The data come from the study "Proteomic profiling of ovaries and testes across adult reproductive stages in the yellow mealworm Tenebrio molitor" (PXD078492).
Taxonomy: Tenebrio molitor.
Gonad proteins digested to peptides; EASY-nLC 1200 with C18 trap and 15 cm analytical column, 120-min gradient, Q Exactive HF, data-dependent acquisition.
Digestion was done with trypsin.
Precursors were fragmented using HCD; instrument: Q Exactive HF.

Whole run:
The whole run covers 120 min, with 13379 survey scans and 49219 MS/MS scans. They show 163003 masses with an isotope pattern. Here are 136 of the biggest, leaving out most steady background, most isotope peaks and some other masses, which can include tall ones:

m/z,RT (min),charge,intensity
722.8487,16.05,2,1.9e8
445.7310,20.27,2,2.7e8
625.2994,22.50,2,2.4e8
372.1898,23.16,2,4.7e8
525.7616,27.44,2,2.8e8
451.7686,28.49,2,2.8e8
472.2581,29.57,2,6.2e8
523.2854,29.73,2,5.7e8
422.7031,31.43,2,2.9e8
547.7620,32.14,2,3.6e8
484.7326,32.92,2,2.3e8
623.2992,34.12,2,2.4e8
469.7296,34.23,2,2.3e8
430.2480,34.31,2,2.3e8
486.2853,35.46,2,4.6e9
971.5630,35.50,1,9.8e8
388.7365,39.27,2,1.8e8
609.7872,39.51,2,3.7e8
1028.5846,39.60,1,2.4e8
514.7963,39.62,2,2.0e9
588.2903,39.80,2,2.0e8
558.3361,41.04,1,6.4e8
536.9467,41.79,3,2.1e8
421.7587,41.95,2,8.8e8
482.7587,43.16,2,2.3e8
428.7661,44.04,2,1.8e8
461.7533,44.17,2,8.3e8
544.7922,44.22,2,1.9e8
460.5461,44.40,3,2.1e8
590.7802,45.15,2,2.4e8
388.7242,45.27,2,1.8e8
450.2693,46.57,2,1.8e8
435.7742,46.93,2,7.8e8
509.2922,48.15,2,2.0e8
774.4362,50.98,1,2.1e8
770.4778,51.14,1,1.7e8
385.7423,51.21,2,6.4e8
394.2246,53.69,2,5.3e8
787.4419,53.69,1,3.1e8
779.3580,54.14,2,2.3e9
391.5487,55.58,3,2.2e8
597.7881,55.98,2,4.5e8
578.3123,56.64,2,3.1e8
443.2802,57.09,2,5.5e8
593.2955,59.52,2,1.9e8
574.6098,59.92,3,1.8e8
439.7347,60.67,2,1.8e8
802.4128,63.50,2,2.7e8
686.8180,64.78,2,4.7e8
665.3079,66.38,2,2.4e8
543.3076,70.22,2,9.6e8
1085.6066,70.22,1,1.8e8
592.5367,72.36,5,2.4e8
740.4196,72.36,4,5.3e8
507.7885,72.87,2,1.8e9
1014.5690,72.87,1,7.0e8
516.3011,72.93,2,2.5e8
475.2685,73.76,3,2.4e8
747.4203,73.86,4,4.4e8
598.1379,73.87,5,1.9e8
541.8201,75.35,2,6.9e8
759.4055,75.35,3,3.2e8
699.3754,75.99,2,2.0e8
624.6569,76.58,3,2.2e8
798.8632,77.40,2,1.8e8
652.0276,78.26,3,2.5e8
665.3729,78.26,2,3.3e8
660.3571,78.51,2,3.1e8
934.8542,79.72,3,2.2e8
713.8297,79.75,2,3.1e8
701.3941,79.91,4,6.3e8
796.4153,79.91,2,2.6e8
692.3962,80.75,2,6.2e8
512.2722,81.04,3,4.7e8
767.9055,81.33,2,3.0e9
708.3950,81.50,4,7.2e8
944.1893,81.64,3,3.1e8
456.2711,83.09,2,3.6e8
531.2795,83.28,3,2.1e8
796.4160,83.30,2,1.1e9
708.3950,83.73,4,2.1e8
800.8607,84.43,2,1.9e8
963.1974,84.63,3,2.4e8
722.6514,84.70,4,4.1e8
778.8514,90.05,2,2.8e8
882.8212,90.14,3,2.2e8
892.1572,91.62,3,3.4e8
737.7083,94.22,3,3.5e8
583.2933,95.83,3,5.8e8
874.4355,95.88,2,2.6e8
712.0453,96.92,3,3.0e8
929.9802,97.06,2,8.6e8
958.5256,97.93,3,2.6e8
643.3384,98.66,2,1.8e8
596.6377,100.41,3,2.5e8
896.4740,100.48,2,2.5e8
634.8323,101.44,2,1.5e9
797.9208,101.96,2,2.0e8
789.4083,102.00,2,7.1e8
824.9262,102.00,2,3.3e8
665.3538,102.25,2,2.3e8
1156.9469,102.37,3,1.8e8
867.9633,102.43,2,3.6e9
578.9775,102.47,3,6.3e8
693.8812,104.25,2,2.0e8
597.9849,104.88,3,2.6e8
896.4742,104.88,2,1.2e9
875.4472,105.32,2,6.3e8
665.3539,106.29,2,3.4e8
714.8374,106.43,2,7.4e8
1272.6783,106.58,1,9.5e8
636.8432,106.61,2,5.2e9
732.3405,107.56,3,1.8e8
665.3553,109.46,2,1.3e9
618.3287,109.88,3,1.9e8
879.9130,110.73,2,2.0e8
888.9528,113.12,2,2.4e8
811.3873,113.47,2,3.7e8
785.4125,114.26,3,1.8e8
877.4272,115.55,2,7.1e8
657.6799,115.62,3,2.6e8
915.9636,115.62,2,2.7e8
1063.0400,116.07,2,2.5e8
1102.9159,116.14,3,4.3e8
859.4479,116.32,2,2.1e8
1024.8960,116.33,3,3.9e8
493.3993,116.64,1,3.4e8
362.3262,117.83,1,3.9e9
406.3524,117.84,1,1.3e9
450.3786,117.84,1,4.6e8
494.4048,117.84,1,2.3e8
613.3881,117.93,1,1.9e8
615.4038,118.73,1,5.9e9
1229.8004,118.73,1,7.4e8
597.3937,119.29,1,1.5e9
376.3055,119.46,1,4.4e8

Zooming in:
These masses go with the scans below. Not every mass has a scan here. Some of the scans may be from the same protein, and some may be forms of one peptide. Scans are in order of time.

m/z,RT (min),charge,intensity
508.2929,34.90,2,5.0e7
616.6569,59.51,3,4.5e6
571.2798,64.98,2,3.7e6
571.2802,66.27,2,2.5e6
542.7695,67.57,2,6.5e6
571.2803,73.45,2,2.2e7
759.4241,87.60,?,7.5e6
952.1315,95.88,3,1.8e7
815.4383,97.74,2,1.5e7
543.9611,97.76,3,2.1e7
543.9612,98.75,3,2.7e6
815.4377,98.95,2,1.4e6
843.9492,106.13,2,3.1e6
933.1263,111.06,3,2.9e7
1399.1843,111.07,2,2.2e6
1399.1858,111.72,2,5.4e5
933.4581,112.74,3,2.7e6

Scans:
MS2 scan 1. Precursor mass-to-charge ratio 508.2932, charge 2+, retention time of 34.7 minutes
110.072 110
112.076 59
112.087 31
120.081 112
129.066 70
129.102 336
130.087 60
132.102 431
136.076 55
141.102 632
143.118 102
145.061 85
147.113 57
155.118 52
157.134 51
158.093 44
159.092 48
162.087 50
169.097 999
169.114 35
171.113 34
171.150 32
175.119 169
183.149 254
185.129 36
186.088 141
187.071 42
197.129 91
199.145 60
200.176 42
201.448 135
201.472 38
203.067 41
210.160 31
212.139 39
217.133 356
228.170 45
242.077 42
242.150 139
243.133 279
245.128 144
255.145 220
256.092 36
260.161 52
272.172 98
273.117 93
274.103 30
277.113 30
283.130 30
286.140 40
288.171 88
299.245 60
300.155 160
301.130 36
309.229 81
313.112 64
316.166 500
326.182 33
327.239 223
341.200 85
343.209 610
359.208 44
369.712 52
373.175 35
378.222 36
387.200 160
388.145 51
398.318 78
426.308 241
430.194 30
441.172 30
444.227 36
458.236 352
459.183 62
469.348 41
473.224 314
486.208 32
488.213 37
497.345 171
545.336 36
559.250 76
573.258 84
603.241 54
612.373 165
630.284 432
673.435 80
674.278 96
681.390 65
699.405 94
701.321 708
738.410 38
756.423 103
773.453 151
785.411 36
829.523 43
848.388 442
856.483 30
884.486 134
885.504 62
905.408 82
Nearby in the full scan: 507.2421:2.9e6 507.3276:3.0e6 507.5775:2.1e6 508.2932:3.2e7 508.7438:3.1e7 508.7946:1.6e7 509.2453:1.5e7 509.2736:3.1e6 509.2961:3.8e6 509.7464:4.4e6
Candidate sequences:
1) KVVVADSGQL [0.99]
Protein: peptidylprolyl isomerase (GEV33_011488, A0A8J6HAP7)
What each peak is: y1 132.102, a2 200.176, b2-H2O 210.160, b2 228.170, y2-H2O 242.150, y2-NH3 243.133, internal ADS-H2O 256.092, y2 260.161, internal SGQ 273.117, internal ADS 274.103, internal VAD 286.140, a3 299.245, y3-NH3 300.155, b3-H2O 309.229, b3 327.239, b7-H2O++ 341.200, b8-H2O++ 369.712, internal VADS 373.175, internal DSGQ 388.145, b4 426.308, a5 469.348, b5 497.345, y6-NH3 573.258, b6 612.373, b7-H2O 681.390, b7 699.405, b8-H2O 738.410, b8 756.423, b9 884.486

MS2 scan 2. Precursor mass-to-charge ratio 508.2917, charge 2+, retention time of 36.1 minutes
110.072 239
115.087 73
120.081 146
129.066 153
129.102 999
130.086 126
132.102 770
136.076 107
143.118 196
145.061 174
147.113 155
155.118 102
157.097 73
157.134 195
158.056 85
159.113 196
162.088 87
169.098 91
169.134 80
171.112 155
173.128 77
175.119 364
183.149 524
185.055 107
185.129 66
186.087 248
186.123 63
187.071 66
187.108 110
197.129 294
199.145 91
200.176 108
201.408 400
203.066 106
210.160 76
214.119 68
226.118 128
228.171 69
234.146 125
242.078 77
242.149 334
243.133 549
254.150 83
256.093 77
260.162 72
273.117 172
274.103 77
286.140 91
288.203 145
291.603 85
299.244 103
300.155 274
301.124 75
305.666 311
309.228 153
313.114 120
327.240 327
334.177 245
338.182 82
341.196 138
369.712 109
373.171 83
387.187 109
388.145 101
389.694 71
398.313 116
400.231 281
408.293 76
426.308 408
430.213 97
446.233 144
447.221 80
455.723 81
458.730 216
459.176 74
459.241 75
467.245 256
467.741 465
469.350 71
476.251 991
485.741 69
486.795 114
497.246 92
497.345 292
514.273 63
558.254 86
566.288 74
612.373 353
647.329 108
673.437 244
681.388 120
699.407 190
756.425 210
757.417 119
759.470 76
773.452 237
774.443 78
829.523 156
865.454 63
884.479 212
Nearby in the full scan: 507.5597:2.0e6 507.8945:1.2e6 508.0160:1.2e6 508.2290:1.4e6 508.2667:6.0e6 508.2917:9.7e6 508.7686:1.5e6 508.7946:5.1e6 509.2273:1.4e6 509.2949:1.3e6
Same precursor as scan 1. Recurring here: that scan's b4, b5, b6, b7, b8, b9, y1 and y2.
Candidate sequences:
1) KVVVADSGQL [0.99]
Protein: peptidylprolyl isomerase (GEV33_011488, A0A8J6HAP7)
What each peak is: y1 132.102, a2 200.176, b2-H2O 210.160, b2 228.171, y2-H2O 242.149, y2-NH3 243.133, internal ADS-H2O 256.093, y2 260.162, internal ADS 274.103, internal VAD 286.140, a3 299.244, y3-NH3 300.155, b3-H2O 309.228, b3 327.240, b8-H2O++ 369.712, internal VADS 373.171, y4-NH3 387.187, internal DSGQ 388.145, a4 398.313, b4-H2O 408.293, b4 426.308, a5 469.350, b5 497.345, b6 612.373, b7-H2O 681.388, b7 699.407, b8 756.425, b9 884.479

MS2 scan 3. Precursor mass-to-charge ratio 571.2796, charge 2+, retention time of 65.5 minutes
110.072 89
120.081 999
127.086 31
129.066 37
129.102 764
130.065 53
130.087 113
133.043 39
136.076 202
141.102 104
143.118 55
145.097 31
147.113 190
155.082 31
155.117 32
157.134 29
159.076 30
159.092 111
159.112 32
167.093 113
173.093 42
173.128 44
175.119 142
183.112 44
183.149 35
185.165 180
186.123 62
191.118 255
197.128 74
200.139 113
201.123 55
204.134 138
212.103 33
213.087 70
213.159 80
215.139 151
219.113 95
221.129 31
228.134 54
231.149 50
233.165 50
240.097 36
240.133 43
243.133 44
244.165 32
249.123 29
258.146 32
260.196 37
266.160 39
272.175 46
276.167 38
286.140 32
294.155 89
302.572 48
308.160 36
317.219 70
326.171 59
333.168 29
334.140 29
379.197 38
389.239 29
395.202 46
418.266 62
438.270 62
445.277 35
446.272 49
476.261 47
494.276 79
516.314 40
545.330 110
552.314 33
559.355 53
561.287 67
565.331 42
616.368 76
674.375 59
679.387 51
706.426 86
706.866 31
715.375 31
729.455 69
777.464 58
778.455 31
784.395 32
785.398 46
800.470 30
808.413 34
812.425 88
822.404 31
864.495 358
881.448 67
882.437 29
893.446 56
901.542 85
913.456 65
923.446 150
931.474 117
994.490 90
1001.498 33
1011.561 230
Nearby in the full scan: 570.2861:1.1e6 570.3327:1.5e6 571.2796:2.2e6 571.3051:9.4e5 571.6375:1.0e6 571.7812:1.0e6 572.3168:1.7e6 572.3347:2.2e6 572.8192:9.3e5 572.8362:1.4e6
Candidate sequences: unassigned

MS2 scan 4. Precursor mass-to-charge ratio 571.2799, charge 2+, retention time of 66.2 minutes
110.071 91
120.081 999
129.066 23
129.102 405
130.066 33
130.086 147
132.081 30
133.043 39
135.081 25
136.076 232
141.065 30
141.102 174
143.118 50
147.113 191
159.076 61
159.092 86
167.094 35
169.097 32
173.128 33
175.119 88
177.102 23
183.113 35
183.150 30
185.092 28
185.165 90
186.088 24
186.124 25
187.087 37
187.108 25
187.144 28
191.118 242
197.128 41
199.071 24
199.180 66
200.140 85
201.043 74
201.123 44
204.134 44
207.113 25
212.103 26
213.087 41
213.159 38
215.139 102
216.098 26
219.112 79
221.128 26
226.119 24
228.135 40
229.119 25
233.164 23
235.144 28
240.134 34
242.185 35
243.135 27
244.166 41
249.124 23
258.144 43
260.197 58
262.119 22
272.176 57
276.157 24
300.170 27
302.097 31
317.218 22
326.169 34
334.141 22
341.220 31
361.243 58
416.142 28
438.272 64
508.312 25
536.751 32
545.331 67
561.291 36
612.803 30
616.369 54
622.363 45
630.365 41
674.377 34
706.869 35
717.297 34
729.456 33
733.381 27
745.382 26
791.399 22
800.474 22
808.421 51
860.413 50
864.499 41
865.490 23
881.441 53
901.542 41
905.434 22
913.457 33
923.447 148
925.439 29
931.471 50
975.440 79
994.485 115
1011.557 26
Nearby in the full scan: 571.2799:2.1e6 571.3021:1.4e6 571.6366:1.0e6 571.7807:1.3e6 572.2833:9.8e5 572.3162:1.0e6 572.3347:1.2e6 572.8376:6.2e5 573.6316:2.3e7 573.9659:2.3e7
Candidate sequences:
1) FADE(cam)NFTLK [0.90]
Protein: peptidylprolyl isomerase (GEV33_011488, A0A8J6HAP7)
What each peak is: immonium F 120.081, y1-H2O 129.102, y1-NH3 130.086, y1 147.113, a2 191.118, b2 219.112, y2-H2O 242.185, y2 260.197, b3 334.141, y3 361.243, internal DE(cam)N 416.142, y4 508.312, y5 622.363, y6-NH3 791.399, y6 808.421, y7-H2O 905.434, y7 923.447, y8 994.485

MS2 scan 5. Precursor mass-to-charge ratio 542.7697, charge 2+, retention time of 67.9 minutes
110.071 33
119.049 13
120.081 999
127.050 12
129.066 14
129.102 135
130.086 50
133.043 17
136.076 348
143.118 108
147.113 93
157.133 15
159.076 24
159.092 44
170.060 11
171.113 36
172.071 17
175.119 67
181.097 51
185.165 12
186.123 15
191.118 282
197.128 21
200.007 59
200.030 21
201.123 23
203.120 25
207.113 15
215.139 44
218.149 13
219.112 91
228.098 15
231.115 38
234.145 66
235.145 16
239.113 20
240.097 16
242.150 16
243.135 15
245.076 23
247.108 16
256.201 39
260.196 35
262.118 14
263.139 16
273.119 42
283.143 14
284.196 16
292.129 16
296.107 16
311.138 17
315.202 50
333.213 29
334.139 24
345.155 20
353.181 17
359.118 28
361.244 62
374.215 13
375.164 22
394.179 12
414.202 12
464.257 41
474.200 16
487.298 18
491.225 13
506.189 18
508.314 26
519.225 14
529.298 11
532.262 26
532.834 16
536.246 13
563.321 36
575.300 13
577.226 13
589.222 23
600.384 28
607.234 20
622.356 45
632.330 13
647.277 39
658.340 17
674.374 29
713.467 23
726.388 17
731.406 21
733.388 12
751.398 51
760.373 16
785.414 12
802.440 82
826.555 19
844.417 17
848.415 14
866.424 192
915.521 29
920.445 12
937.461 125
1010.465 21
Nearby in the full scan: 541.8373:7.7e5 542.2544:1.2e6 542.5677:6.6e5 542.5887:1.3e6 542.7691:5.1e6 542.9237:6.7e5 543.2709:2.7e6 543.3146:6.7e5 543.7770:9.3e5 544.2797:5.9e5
Compared with scan 4, the neutral mass is about 57.02 Da lighter. Recurring here: scan 4's b2, b3, y1, y2, y3, y4 and y5. Shifted by that mass: scan 4's y6 to 751.398, y7 to 866.424, y8 to 937.461.
Candidate sequences:
1) FADENFTLK [0.99]
Protein: peptidylprolyl isomerase (GEV33_011488, A0A8J6HAP7)
What each peak is: immonium F 120.081, y1-H2O 129.102, y1-NH3 130.086, y1 147.113, a2 191.118, internal TL-H2O 197.128, internal TL 215.139, b2 219.112, internal DE 245.076, y2 260.196, internal NF 262.118, b3 334.139, internal DEN 359.118, y3 361.244, internal DENF 506.189, y4 508.314, b5 577.226, y5 622.356, y6-H2O 733.388, y6 751.398, y7-H2O 848.415, y7 866.424, y8 937.461

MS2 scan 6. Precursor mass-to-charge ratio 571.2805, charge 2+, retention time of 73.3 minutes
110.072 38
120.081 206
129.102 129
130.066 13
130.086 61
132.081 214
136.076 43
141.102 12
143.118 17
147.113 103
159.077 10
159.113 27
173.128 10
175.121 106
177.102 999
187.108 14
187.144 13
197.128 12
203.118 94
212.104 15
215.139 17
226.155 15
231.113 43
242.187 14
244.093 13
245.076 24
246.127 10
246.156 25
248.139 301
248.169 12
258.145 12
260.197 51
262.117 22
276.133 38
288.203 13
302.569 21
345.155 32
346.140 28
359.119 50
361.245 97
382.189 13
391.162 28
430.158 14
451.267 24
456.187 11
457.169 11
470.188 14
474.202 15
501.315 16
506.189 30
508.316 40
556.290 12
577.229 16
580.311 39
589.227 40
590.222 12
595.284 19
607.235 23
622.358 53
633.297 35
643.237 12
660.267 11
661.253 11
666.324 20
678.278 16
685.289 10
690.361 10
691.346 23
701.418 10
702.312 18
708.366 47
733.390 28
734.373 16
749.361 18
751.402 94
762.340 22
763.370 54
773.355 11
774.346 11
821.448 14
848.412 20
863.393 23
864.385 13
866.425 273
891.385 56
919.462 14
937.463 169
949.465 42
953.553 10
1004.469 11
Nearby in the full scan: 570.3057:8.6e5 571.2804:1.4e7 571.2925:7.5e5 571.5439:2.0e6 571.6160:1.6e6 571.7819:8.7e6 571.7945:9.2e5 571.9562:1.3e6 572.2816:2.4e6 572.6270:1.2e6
Same precursor as scan 4, but 7 min later. A modification may sit on another residue here, which would move the fragments between the two sites. Shared peaks include that scan's y1, y2, y3, y4 and y5.
Candidate sequences:
1) (cam)-FADENFTLK [0.85]
Protein: peptidylprolyl isomerase (GEV33_011488, A0A8J6HAP7)
What each peak is: immonium F 120.081, y1-H2O 129.102, y1-NH3 130.086, y1 147.113, a1 177.102, internal TL-CO 187.144, internal TL-H2O 197.128, internal TL 215.139, y2-H2O 242.187, internal EN 244.093, internal DE 245.076, a2 248.139, y2 260.197, internal NF 262.117, b2 276.133, internal DEN 359.119, y3 361.245, b3 391.162, internal ADEN 430.158, internal DENF 506.189, y4 508.316, y5 622.358, y6-H2O 733.390, y6-NH3 734.373, y6 751.402, y7-H2O 848.412, y7 866.425, y8 937.463

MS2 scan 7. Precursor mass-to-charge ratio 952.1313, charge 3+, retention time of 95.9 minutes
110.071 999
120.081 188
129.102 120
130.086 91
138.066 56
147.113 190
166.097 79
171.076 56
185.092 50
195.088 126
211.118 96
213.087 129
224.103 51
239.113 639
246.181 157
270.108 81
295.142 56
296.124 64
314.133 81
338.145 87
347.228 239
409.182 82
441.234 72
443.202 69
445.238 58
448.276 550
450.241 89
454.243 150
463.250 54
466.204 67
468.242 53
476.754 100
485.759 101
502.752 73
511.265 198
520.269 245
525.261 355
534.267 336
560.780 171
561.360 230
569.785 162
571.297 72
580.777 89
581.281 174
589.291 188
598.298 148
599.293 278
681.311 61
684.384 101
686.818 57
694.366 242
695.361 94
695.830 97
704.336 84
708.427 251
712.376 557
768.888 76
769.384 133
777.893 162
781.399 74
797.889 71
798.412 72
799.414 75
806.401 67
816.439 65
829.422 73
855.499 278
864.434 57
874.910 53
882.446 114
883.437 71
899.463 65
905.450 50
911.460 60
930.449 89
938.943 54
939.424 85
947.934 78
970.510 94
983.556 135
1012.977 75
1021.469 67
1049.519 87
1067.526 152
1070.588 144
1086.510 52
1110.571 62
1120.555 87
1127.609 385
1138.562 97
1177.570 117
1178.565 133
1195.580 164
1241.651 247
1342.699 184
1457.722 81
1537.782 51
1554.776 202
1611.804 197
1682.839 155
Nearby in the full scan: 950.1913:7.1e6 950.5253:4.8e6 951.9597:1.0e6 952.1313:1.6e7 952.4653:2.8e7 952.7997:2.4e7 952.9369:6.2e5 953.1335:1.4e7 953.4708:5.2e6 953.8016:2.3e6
Candidate sequences: not identified

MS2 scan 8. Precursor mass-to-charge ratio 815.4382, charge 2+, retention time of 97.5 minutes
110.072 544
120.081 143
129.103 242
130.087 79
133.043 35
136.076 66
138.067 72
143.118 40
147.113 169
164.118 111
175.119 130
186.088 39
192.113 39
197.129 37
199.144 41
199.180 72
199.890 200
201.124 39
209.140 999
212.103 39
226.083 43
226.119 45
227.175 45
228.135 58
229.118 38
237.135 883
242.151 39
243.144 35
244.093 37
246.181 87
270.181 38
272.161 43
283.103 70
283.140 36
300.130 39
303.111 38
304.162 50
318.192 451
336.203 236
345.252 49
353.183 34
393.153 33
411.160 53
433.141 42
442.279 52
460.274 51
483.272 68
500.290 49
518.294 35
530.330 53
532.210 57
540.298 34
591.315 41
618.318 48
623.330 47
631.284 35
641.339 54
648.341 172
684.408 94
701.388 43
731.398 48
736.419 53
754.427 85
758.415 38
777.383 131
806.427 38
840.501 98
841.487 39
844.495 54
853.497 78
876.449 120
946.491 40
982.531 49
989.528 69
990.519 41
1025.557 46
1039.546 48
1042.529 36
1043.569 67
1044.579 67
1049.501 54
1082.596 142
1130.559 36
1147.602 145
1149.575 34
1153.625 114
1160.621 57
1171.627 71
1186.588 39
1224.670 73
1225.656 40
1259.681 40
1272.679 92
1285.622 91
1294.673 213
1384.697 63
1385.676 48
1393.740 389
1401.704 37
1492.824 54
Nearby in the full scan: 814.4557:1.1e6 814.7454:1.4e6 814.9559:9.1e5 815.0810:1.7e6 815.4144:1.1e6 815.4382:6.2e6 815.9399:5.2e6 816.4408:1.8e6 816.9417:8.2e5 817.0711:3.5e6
Candidate sequences:
1) HVVFGTIVEGMDVVK [0.99]
Protein: peptidylprolyl isomerase (GEV33_011488, A0A8J6HAP7)
What each peak is: immonium H 110.072, immonium F 120.081, y1-H2O 129.103, y1-NH3 130.087, y1 147.113, internal VV 199.144, internal VE-CO 201.124, a2 209.140, internal VE 229.118, b2 237.135, y2 246.181, internal GTI 272.161, b3-H2O 318.192, b3 336.203, y3 345.252, internal EGMD 433.141, y4 460.274, b4 483.272, b5 540.298, y5 591.315, b6-H2O 623.330, b6 641.339, y6 648.341, b7-H2O 736.419, b7 754.427, y7 777.383, precursor-H2O++ 806.427, b8 853.497, y8 876.449, b9 982.531, y9 989.528, b10 1039.546, y11-NH3 1130.559, y11 1147.602, b12 1285.622, y12 1294.673, b13 1384.697, y13 1393.740, y14 1492.824

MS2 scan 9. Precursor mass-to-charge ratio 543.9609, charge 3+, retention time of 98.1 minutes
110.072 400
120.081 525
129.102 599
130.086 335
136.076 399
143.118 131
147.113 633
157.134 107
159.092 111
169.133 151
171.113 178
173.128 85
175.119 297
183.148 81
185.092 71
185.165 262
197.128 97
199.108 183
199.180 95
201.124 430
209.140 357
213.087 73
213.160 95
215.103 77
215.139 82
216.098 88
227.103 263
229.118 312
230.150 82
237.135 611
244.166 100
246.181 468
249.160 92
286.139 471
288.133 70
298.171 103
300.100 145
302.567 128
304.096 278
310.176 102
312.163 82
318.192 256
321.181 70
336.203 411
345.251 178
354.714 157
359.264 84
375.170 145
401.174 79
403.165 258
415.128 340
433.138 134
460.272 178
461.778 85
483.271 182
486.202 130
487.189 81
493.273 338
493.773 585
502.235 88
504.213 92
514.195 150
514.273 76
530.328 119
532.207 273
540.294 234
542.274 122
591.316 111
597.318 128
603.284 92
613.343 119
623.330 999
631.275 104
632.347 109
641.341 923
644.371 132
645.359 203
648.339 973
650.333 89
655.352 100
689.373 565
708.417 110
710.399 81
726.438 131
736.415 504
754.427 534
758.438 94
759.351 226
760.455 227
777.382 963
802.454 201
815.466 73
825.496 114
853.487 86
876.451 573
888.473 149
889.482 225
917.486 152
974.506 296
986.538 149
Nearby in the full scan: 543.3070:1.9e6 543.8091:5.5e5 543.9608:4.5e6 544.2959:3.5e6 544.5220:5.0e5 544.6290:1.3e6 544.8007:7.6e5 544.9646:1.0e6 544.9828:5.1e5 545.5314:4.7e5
The same neutral mass as scan 8, at another charge. Recurring here: scan 8's y1, y2, y3, y4, y5, y6, y7 and y8.
Candidate sequences:
1) HVVFGTIVEGMDVVK [0.99]
Protein: peptidylprolyl isomerase (GEV33_011488, A0A8J6HAP7)
What each peak is: immonium H 110.072, immonium F 120.081, y1-H2O 129.102, y1-NH3 130.086, y1 147.113, y3++ 173.128, internal IV-CO 185.165, internal TI-H2O 197.128, internal VE-CO 201.124, a2 209.140, internal IV 213.160, internal DV 215.103, internal TI 215.139, internal VE 229.118, b2 237.135, y2 246.181, internal VEG 286.139, internal GMD 304.096, b3-H2O 318.192, b3 336.203, y3 345.251, internal GMDV 403.165, internal EGMD 433.138, y4 460.272, b4 483.271, b5 540.294, y5 591.316, a6 613.343, b6-H2O 623.330, b6 641.341, y6 648.339, b7-H2O 736.415, b7 754.427, y7 777.382, a8 825.496, b8 853.487, y8 876.451

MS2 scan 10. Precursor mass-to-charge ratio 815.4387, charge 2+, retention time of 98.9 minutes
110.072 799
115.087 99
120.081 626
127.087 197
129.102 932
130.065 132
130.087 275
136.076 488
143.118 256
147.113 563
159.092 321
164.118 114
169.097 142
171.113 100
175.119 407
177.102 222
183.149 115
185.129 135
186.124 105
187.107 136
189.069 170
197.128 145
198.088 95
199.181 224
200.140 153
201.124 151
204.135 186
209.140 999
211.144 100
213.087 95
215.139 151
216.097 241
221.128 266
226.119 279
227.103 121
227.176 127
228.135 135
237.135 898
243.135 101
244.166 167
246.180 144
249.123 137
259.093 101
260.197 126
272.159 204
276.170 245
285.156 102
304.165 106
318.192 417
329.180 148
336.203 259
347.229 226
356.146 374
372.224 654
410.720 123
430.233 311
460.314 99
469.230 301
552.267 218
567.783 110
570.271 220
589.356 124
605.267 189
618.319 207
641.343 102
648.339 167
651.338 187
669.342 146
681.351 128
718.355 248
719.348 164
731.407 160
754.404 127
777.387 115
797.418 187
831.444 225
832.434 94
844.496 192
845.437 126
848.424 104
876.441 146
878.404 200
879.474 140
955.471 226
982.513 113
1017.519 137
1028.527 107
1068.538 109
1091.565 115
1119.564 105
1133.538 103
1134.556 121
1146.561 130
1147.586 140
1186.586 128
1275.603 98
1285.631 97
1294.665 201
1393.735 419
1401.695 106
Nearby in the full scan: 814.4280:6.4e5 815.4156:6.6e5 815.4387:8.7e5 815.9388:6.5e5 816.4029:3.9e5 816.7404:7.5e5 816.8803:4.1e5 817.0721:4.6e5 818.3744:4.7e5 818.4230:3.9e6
The same precursor as scan 8. The peaks in common include scan 8's y1, y2, y6, y7, y8, y11, y12 and y13.
Candidate sequences:
1) HVVFGTIVEGMDVVK [0.99]
Protein: peptidylprolyl isomerase (GEV33_011488, A0A8J6HAP7)
What each peak is: immonium H 110.072, immonium F 120.081, y1-H2O 129.102, y1-NH3 130.087, y1 147.113, a2 209.140, b2 237.135, y2 246.180, internal GTI 272.159, internal VFG 304.165, b3-H2O 318.192, b3 336.203, b6 641.343, y6 648.339, y7 777.387, y8 876.441, y11 1147.586, b12 1285.631, y12 1294.665, y13 1393.735

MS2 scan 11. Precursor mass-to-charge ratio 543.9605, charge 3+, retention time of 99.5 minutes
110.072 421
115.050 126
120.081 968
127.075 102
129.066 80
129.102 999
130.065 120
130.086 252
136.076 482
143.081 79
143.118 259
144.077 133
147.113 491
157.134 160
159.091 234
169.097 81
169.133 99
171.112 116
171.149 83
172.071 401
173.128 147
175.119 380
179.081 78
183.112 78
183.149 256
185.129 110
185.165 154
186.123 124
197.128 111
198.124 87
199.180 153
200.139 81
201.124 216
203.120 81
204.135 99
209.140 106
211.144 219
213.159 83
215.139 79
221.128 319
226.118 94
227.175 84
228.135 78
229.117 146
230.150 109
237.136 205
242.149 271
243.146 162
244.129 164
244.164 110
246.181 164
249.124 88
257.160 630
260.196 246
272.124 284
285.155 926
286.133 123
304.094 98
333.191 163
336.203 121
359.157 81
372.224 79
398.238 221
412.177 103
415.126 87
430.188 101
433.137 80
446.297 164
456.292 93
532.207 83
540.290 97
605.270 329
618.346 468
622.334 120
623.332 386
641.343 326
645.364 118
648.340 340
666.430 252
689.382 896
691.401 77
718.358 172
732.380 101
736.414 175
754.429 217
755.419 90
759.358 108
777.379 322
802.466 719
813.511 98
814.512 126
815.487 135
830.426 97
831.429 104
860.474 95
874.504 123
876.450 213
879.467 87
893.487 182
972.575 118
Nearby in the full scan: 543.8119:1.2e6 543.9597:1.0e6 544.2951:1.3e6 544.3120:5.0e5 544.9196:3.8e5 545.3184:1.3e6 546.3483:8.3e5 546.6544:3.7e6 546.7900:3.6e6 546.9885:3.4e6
Same precursor as scan 9. Recurring here: that scan's b6, b7, y1, y2, y3++, y6, y7 and y8.
Candidate sequences:
1) HVVFGTIVEGMDVVK [0.99]
Protein: peptidylprolyl isomerase (GEV33_011488, A0A8J6HAP7)
What each peak is: immonium H 110.072, immonium F 120.081, y1-H2O 129.102, y1-NH3 130.086, y1 147.113, y3++ 173.128, a2 209.140, b2 237.136, y2 246.181, internal GMD 304.094, b3 336.203, internal EGMD 433.137, b5 540.290, b6-H2O 623.332, b6 641.343, y6 648.340, b7-H2O 736.414, b7 754.429, y7 777.379, y8 876.450

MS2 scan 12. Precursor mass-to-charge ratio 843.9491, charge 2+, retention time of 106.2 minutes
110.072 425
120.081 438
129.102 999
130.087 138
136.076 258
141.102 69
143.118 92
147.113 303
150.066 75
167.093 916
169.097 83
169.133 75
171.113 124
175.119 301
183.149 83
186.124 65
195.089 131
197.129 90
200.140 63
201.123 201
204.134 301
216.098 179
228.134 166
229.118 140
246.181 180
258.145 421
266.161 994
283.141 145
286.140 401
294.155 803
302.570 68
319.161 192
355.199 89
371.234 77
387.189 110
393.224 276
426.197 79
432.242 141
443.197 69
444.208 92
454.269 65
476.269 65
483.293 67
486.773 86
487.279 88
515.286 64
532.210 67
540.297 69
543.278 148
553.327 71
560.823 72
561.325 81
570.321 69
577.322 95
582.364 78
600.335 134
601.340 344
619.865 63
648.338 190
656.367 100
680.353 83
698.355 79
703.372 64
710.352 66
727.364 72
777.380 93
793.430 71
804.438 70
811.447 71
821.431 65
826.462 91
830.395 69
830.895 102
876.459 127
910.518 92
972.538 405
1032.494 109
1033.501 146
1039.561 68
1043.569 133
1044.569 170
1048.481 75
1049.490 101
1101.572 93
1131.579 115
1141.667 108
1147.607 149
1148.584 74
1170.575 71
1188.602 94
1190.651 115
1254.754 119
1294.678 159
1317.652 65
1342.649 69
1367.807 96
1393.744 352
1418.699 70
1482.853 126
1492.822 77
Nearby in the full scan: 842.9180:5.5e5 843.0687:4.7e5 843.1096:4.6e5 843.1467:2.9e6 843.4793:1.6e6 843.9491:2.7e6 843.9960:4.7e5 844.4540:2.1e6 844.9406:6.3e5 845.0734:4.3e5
Candidate sequences:
1) H(cam)VVFGTIVEGMDVVK [0.50]
2) (cam)-HVVFGTIVEGMDVVK [0.40]
These differ only in where the modification sits.
Protein: peptidylprolyl isomerase (GEV33_011488, A0A8J6HAP7)
What each peak is (best match): immonium H 110.072, immonium F 120.081, y1-H2O 129.102, y1-NH3 130.087, y1 147.113, a1 167.093, y2 246.181, a2 266.161, internal VEG 286.140, b2 294.155, b3 393.224, b4 540.297, y6 648.338, b6-H2O 680.353, b6 698.355, y7 777.380, b7-H2O 793.430, b7 811.447, y8 876.459, b8 910.518, b9 1039.561, y11 1147.607, y12 1294.678, b12 1342.649, y13 1393.744, y14 1492.822

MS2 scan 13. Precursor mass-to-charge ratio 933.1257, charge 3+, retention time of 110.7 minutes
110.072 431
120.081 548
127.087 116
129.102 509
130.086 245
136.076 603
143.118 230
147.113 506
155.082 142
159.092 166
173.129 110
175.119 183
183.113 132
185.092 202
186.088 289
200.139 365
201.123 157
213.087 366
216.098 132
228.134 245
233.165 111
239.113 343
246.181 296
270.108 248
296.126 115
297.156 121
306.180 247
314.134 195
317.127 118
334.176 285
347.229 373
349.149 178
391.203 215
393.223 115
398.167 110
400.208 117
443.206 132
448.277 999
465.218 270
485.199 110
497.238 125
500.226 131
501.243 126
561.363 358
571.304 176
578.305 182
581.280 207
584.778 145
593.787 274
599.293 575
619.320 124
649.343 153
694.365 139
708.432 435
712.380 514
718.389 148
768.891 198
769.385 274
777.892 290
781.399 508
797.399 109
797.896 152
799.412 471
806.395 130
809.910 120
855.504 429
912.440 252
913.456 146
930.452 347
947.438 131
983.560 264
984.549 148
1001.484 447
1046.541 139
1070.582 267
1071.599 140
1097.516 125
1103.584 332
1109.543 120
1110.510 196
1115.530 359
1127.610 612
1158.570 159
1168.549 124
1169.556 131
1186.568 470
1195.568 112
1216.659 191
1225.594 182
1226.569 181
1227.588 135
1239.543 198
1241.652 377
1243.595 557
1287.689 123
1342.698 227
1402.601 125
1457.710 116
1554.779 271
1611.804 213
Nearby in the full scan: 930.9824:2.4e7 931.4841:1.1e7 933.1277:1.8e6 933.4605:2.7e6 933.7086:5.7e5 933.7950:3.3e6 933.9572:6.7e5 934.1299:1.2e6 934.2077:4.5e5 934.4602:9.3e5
Candidate sequences:
1) HTGFGVLSMANAGPDTNGSQFFITTVK [0.99]
Protein: peptidylprolyl isomerase (GEV33_011488, A0A8J6HAP7)
What each peak is: immonium H 110.072, immonium F 120.081, internal GP-CO 127.087, y1-H2O 129.102, y1-NH3 130.086, y1 147.113, internal GP 155.082, internal LS-CO 173.129, internal LS-H2O 183.113, internal PD-CO 185.092, internal AN 186.088, internal LS 201.123, internal PD 213.087, internal TN 216.098, b2 239.113, y2 246.181, internal GPD 270.108, internal PDT-H2O 296.126, internal PDT 314.134, internal MAN 317.127, y3 347.229, b8-H2O++ 391.203, b8++ 400.208, b4 443.206, y4 448.277, internal PDTNG 485.199, b5 500.226, b10++ 501.243, y5 561.363, b6-H2O 581.280, b12-H2O++ 584.778, b12++ 593.787, b6 599.293, b7-H2O 694.365, y6 708.432, b7 712.380, y14-H2O++ 768.891, y14-NH3++ 769.385, y14++ 777.892, b8-H2O 781.399, y15-H2O++ 797.399, y15-NH3++ 797.896, b8 799.412, y15++ 806.395, y7 855.504, b9-H2O 912.440, b9 930.452, y8 983.560, b10 1001.484, y9 1070.582, b11-H2O 1097.516, b11 1115.530, y10 1127.610, a12 1158.570, b12-H2O 1168.549, b12-H2O isotope 1169.556, b12 1186.568, b13-H2O 1225.594, b13-NH3 1226.569, y11 1241.652, b13 1243.595, y12 1342.698, y14 1554.779, y15 1611.804

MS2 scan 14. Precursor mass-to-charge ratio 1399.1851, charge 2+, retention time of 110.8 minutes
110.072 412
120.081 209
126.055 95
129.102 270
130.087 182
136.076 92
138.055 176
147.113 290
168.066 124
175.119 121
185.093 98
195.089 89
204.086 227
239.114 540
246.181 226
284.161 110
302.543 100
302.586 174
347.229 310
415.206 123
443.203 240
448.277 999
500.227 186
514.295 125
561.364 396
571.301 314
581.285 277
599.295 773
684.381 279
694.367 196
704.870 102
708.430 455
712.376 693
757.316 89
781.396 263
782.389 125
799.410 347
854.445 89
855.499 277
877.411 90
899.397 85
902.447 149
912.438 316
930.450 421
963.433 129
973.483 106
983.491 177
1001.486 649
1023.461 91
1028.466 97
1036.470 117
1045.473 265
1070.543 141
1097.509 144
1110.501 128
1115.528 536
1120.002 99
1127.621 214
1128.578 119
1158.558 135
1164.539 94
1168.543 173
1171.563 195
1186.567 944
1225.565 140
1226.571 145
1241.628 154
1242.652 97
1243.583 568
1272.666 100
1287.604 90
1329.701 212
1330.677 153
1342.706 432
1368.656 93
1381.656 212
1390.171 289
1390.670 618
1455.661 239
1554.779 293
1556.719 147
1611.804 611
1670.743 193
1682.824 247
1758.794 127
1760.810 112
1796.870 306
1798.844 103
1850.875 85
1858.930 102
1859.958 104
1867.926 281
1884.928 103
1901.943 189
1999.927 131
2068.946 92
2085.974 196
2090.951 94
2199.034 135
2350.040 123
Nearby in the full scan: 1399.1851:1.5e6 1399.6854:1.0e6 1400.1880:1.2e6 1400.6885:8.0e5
Same neutral mass as scan 13, at another charge and at about the same time. Shared peaks include that scan's y4, y5, y6, y7, y10, y12, y14 and y15.
Candidate sequences:
1) HTGFGVLSMANAGPDTNGSQFFITTVK [0.99]
Protein: peptidylprolyl isomerase (GEV33_011488, A0A8J6HAP7)
What each peak is: immonium H 110.072, immonium F 120.081, y1-H2O 129.102, y1-NH3 130.087, y1 147.113, b2 239.114, y2 246.181, y3 347.229, a4 415.206, b4 443.203, y4 448.277, b5 500.227, y5 561.364, a6 571.301, b6-H2O 581.285, b6 599.295, a7 684.381, b7-H2O 694.367, y6 708.430, b7 712.376, b8-H2O 781.396, b8 799.410, y7 855.499, b19-NH3++ 899.397, b9-H2O 912.438, b9 930.450, b20-NH3++ 963.433, b10 1001.486, b21-H2O++ 1036.470, b21++ 1045.473, b11-H2O 1097.509, b22-NH3++ 1110.501, b11 1115.528, y10 1127.621, b12-H2O 1168.543, b12 1186.567, b13-H2O 1225.565, b13-NH3 1226.571, b13 1243.583, y12 1342.706, precursor-H2O++ 1390.171, precursor-NH3++ 1390.670, b15 1455.661, y14 1554.779, b16 1556.719, y15 1611.804, b17 1670.743, y16 1682.824, y17 1796.870, y18-NH3 1850.875, y18 1867.926, y20-NH3 2068.946, y20 2085.974

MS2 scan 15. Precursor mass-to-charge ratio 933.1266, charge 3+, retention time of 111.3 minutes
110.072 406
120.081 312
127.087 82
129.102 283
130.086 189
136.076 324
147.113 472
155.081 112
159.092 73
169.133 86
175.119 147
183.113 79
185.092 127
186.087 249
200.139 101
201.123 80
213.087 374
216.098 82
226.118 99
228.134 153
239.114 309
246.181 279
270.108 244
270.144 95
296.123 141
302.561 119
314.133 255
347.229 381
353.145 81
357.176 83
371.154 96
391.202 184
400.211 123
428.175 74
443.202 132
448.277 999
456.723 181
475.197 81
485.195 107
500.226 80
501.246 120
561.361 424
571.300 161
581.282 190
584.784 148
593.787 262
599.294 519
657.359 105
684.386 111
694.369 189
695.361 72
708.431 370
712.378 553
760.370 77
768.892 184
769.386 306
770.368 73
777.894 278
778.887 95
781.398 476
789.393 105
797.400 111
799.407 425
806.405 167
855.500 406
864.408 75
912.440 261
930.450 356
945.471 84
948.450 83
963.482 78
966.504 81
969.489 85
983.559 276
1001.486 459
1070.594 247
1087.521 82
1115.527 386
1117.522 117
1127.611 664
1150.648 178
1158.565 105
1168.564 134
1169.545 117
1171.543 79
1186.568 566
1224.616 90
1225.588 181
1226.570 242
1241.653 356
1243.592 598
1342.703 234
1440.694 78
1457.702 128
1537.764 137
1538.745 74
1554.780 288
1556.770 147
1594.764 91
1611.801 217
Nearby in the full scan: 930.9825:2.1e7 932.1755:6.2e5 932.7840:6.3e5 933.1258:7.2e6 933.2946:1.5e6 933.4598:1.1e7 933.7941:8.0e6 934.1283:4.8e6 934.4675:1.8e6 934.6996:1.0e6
The same neutral mass as scan 14, at another charge. The peaks in common include that scan's y4, y5, y6, y7, y10, y12, y14 and y15.
Candidate sequences:
1) HTGFGVLSMANAGPDTNGSQFFITTVK [0.99]
Protein: peptidylprolyl isomerase (GEV33_011488, A0A8J6HAP7)
What each peak is: immonium H 110.072, immonium F 120.081, internal GP-CO 127.087, y1-H2O 129.102, y1-NH3 130.086, y1 147.113, internal GP 155.081, internal LS-H2O 183.113, internal PD-CO 185.092, internal AN 186.087, internal LS 201.123, internal PD 213.087, internal TN 216.098, internal AGP 226.118, b2 239.114, y2 246.181, internal GPD 270.108, internal PDT-H2O 296.123, internal PDT 314.133, y3 347.229, internal GPDT 371.154, b8-H2O++ 391.202, b8++ 400.211, internal PDTN 428.175, b4 443.202, y4 448.277, b9-H2O++ 456.723, internal PDTNG 485.195, b5 500.226, b10++ 501.246, y5 561.361, a6 571.300, b6-H2O 581.282, b12-H2O++ 584.784, b12++ 593.787, b6 599.294, a7 684.386, b7-H2O 694.369, y6 708.431, b7 712.378, y14-H2O++ 768.892, y14-NH3++ 769.386, y14++ 777.894, b8-H2O 781.398, y15-H2O++ 797.400, b8 799.407, y15++ 806.405, y7 855.500, b9-H2O 912.440, b9 930.450, y8 983.559, b10 1001.486, y9 1070.594, b11 1115.527, y10 1127.611, a12 1158.565, b12-H2O 1168.564, b12-NH3 1169.545, b12 1186.568, y11-NH3 1224.616, b13-H2O 1225.588, b13-NH3 1226.570, y11 1241.653, b13 1243.592, y12 1342.703, y13-NH3 1440.694, y14-NH3 1537.764, y14 1554.780, y15-NH3 1594.764, y15 1611.801

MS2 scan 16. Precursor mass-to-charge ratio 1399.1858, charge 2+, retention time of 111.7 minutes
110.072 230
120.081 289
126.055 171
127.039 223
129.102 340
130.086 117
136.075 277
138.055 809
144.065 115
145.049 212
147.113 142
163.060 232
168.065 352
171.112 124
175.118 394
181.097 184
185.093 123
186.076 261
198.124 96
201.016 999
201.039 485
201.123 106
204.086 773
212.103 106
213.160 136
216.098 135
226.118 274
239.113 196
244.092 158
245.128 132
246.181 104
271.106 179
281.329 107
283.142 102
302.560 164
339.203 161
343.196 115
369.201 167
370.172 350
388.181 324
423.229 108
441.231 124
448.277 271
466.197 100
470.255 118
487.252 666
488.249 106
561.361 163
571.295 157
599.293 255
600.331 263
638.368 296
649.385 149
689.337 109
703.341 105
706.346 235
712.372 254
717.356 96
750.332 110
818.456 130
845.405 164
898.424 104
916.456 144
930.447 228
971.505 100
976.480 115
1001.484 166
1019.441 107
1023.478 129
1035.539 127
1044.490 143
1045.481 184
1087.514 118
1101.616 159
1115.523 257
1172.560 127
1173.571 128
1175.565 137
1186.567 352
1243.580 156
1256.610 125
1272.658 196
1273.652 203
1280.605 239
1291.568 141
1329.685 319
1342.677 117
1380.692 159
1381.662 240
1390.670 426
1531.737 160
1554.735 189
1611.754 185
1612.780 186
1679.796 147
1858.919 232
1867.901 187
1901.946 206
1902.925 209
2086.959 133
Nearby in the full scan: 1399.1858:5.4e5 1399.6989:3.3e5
The same neutral mass as scan 15, at another charge and at about the same time. The peaks in common include scan 15's b11, b12, b13, y1, y2, y4, y5 and y12.
Candidate sequences:
1) HTGFGVLSMANAGPDTNGSQFFITTVK [0.99]
Protein: peptidylprolyl isomerase (GEV33_011488, A0A8J6HAP7)
What each peak is: immonium H 110.072, immonium F 120.081, y1-H2O 129.102, y1-NH3 130.086, y1 147.113, internal AGP 226.118, b2 239.113, y2 246.181, y4 448.277, y5 561.361, a6 571.295, b6 599.293, b7 712.372, b9 930.447, b10 1001.484, b21++ 1045.481, b11 1115.523, b23++ 1175.565, b12 1186.567, b13 1243.580, y12 1342.677, precursor-NH3++ 1390.670, y18 1867.901

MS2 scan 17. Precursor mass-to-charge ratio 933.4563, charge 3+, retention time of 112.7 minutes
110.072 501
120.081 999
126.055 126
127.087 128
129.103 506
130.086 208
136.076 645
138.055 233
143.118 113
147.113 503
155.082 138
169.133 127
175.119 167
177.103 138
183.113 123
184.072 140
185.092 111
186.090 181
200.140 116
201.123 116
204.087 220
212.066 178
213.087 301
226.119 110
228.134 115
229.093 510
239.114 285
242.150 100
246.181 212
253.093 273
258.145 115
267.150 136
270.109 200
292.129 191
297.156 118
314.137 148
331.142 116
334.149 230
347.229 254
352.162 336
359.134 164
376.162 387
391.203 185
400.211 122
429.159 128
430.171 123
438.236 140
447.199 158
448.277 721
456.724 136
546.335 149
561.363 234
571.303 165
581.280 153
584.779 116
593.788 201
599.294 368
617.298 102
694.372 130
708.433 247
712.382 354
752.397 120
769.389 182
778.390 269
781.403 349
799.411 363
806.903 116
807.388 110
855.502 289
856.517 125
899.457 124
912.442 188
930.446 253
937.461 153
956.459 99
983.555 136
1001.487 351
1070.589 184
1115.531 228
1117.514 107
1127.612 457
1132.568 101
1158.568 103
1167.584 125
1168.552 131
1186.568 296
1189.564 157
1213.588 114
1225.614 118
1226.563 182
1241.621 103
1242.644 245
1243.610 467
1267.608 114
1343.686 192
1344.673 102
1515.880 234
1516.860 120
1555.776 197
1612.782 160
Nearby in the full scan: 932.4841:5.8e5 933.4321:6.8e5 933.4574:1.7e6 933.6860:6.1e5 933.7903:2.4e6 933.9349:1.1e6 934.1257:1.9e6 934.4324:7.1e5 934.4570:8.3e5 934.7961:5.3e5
Against scan 15, this peptide measures about 0.99 Da heavier. Shared peaks include that scan's y3, y4, y5, y6, y7, y8, y9 and y10. Moved by the same mass, divided by the ion's charge: scan 15's y11 to 1242.644, y12 to 1343.686, y14 to 1555.776, y14++ to 778.390, y15 to 1612.782.
Candidate sequences:
1) HTGFGVLSMANAGPDTN(deam)GSQFFITTVK [0.99]
Protein: peptidylprolyl isomerase (GEV33_011488, A0A8J6HAP7)
What each peak is: immonium H 110.072, immonium F 120.081, internal GP-CO 127.087, y1-H2O 129.103, y1-NH3 130.086, y1 147.113, internal GP 155.082, internal LS-H2O 183.113, internal PD-CO 185.092, internal AN 186.090, internal LS 201.123, internal PD 213.087, internal AGP 226.119, b2 239.114, y2 246.181, internal GPD 270.109, internal PDT 314.137, y3 347.229, b8-H2O++ 391.203, b8++ 400.211, internal PDTN(deam) 429.159, y4 448.277, b9-H2O++ 456.724, y5 561.363, a6 571.303, b6-H2O 581.280, b12-H2O++ 584.779, b12++ 593.788, b6 599.294, b7-H2O 694.372, y6 708.433, b7 712.382, y14-H2O++ 769.389, y14++ 778.390, b8-H2O 781.403, b8 799.411, y15++ 806.903, y7 855.502, b9-H2O 912.442, b9 930.446, y8 983.555, b10 1001.487, y9 1070.589, b11 1115.531, y10 1127.612, a12 1158.568, b12-H2O 1168.552, b12 1186.568, y11-NH3 1225.614, b24++ 1226.563, y11 1242.644, y12 1343.686, y14 1555.776, y15 1612.782

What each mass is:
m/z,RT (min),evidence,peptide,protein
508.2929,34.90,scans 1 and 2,KVVVADSGQL,peptidylprolyl isomerase (A0A8J6HAP7)
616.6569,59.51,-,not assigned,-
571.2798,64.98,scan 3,not assigned,-
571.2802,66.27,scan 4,FADE(cam)NFTLK,peptidylprolyl isomerase (A0A8J6HAP7)
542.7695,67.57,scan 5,FADENFTLK,peptidylprolyl isomerase (A0A8J6HAP7)
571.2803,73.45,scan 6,(cam)-FADENFTLK,peptidylprolyl isomerase (A0A8J6HAP7)
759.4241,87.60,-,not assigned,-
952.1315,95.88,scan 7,not assigned,-
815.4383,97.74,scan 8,HVVFGTIVEGMDVVK,peptidylprolyl isomerase (A0A8J6HAP7)
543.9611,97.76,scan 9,HVVFGTIVEGMDVVK,peptidylprolyl isomerase (A0A8J6HAP7)
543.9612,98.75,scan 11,HVVFGTIVEGMDVVK,peptidylprolyl isomerase (A0A8J6HAP7)
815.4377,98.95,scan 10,HVVFGTIVEGMDVVK,peptidylprolyl isomerase (A0A8J6HAP7)
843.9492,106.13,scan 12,H(cam)VVFGTIVEGMDVVK (site uncertain),peptidylprolyl isomerase (A0A8J6HAP7)
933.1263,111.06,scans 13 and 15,HTGFGVLSMANAGPDTNGSQFFITTVK,peptidylprolyl isomerase (A0A8J6HAP7)
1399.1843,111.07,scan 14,HTGFGVLSMANAGPDTNGSQFFITTVK,peptidylprolyl isomerase (A0A8J6HAP7)
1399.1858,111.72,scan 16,HTGFGVLSMANAGPDTNGSQFFITTVK,peptidylprolyl isomerase (A0A8J6HAP7)
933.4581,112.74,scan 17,HTGFGVLSMANAGPDTN(deam)GSQFFITTVK,peptidylprolyl isomerase (A0A8J6HAP7)

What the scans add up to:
- Scans 1, 2, 4, 5, 6, 8, 9, 10, 11, 12, 13, 14, 15, 16 and 17: 4 peptides of peptidylprolyl isomerase (GEV33_011488, A0A8J6HAP7). These scans cover residues 83-118, 126-140 and 155-164 of its 164 residues.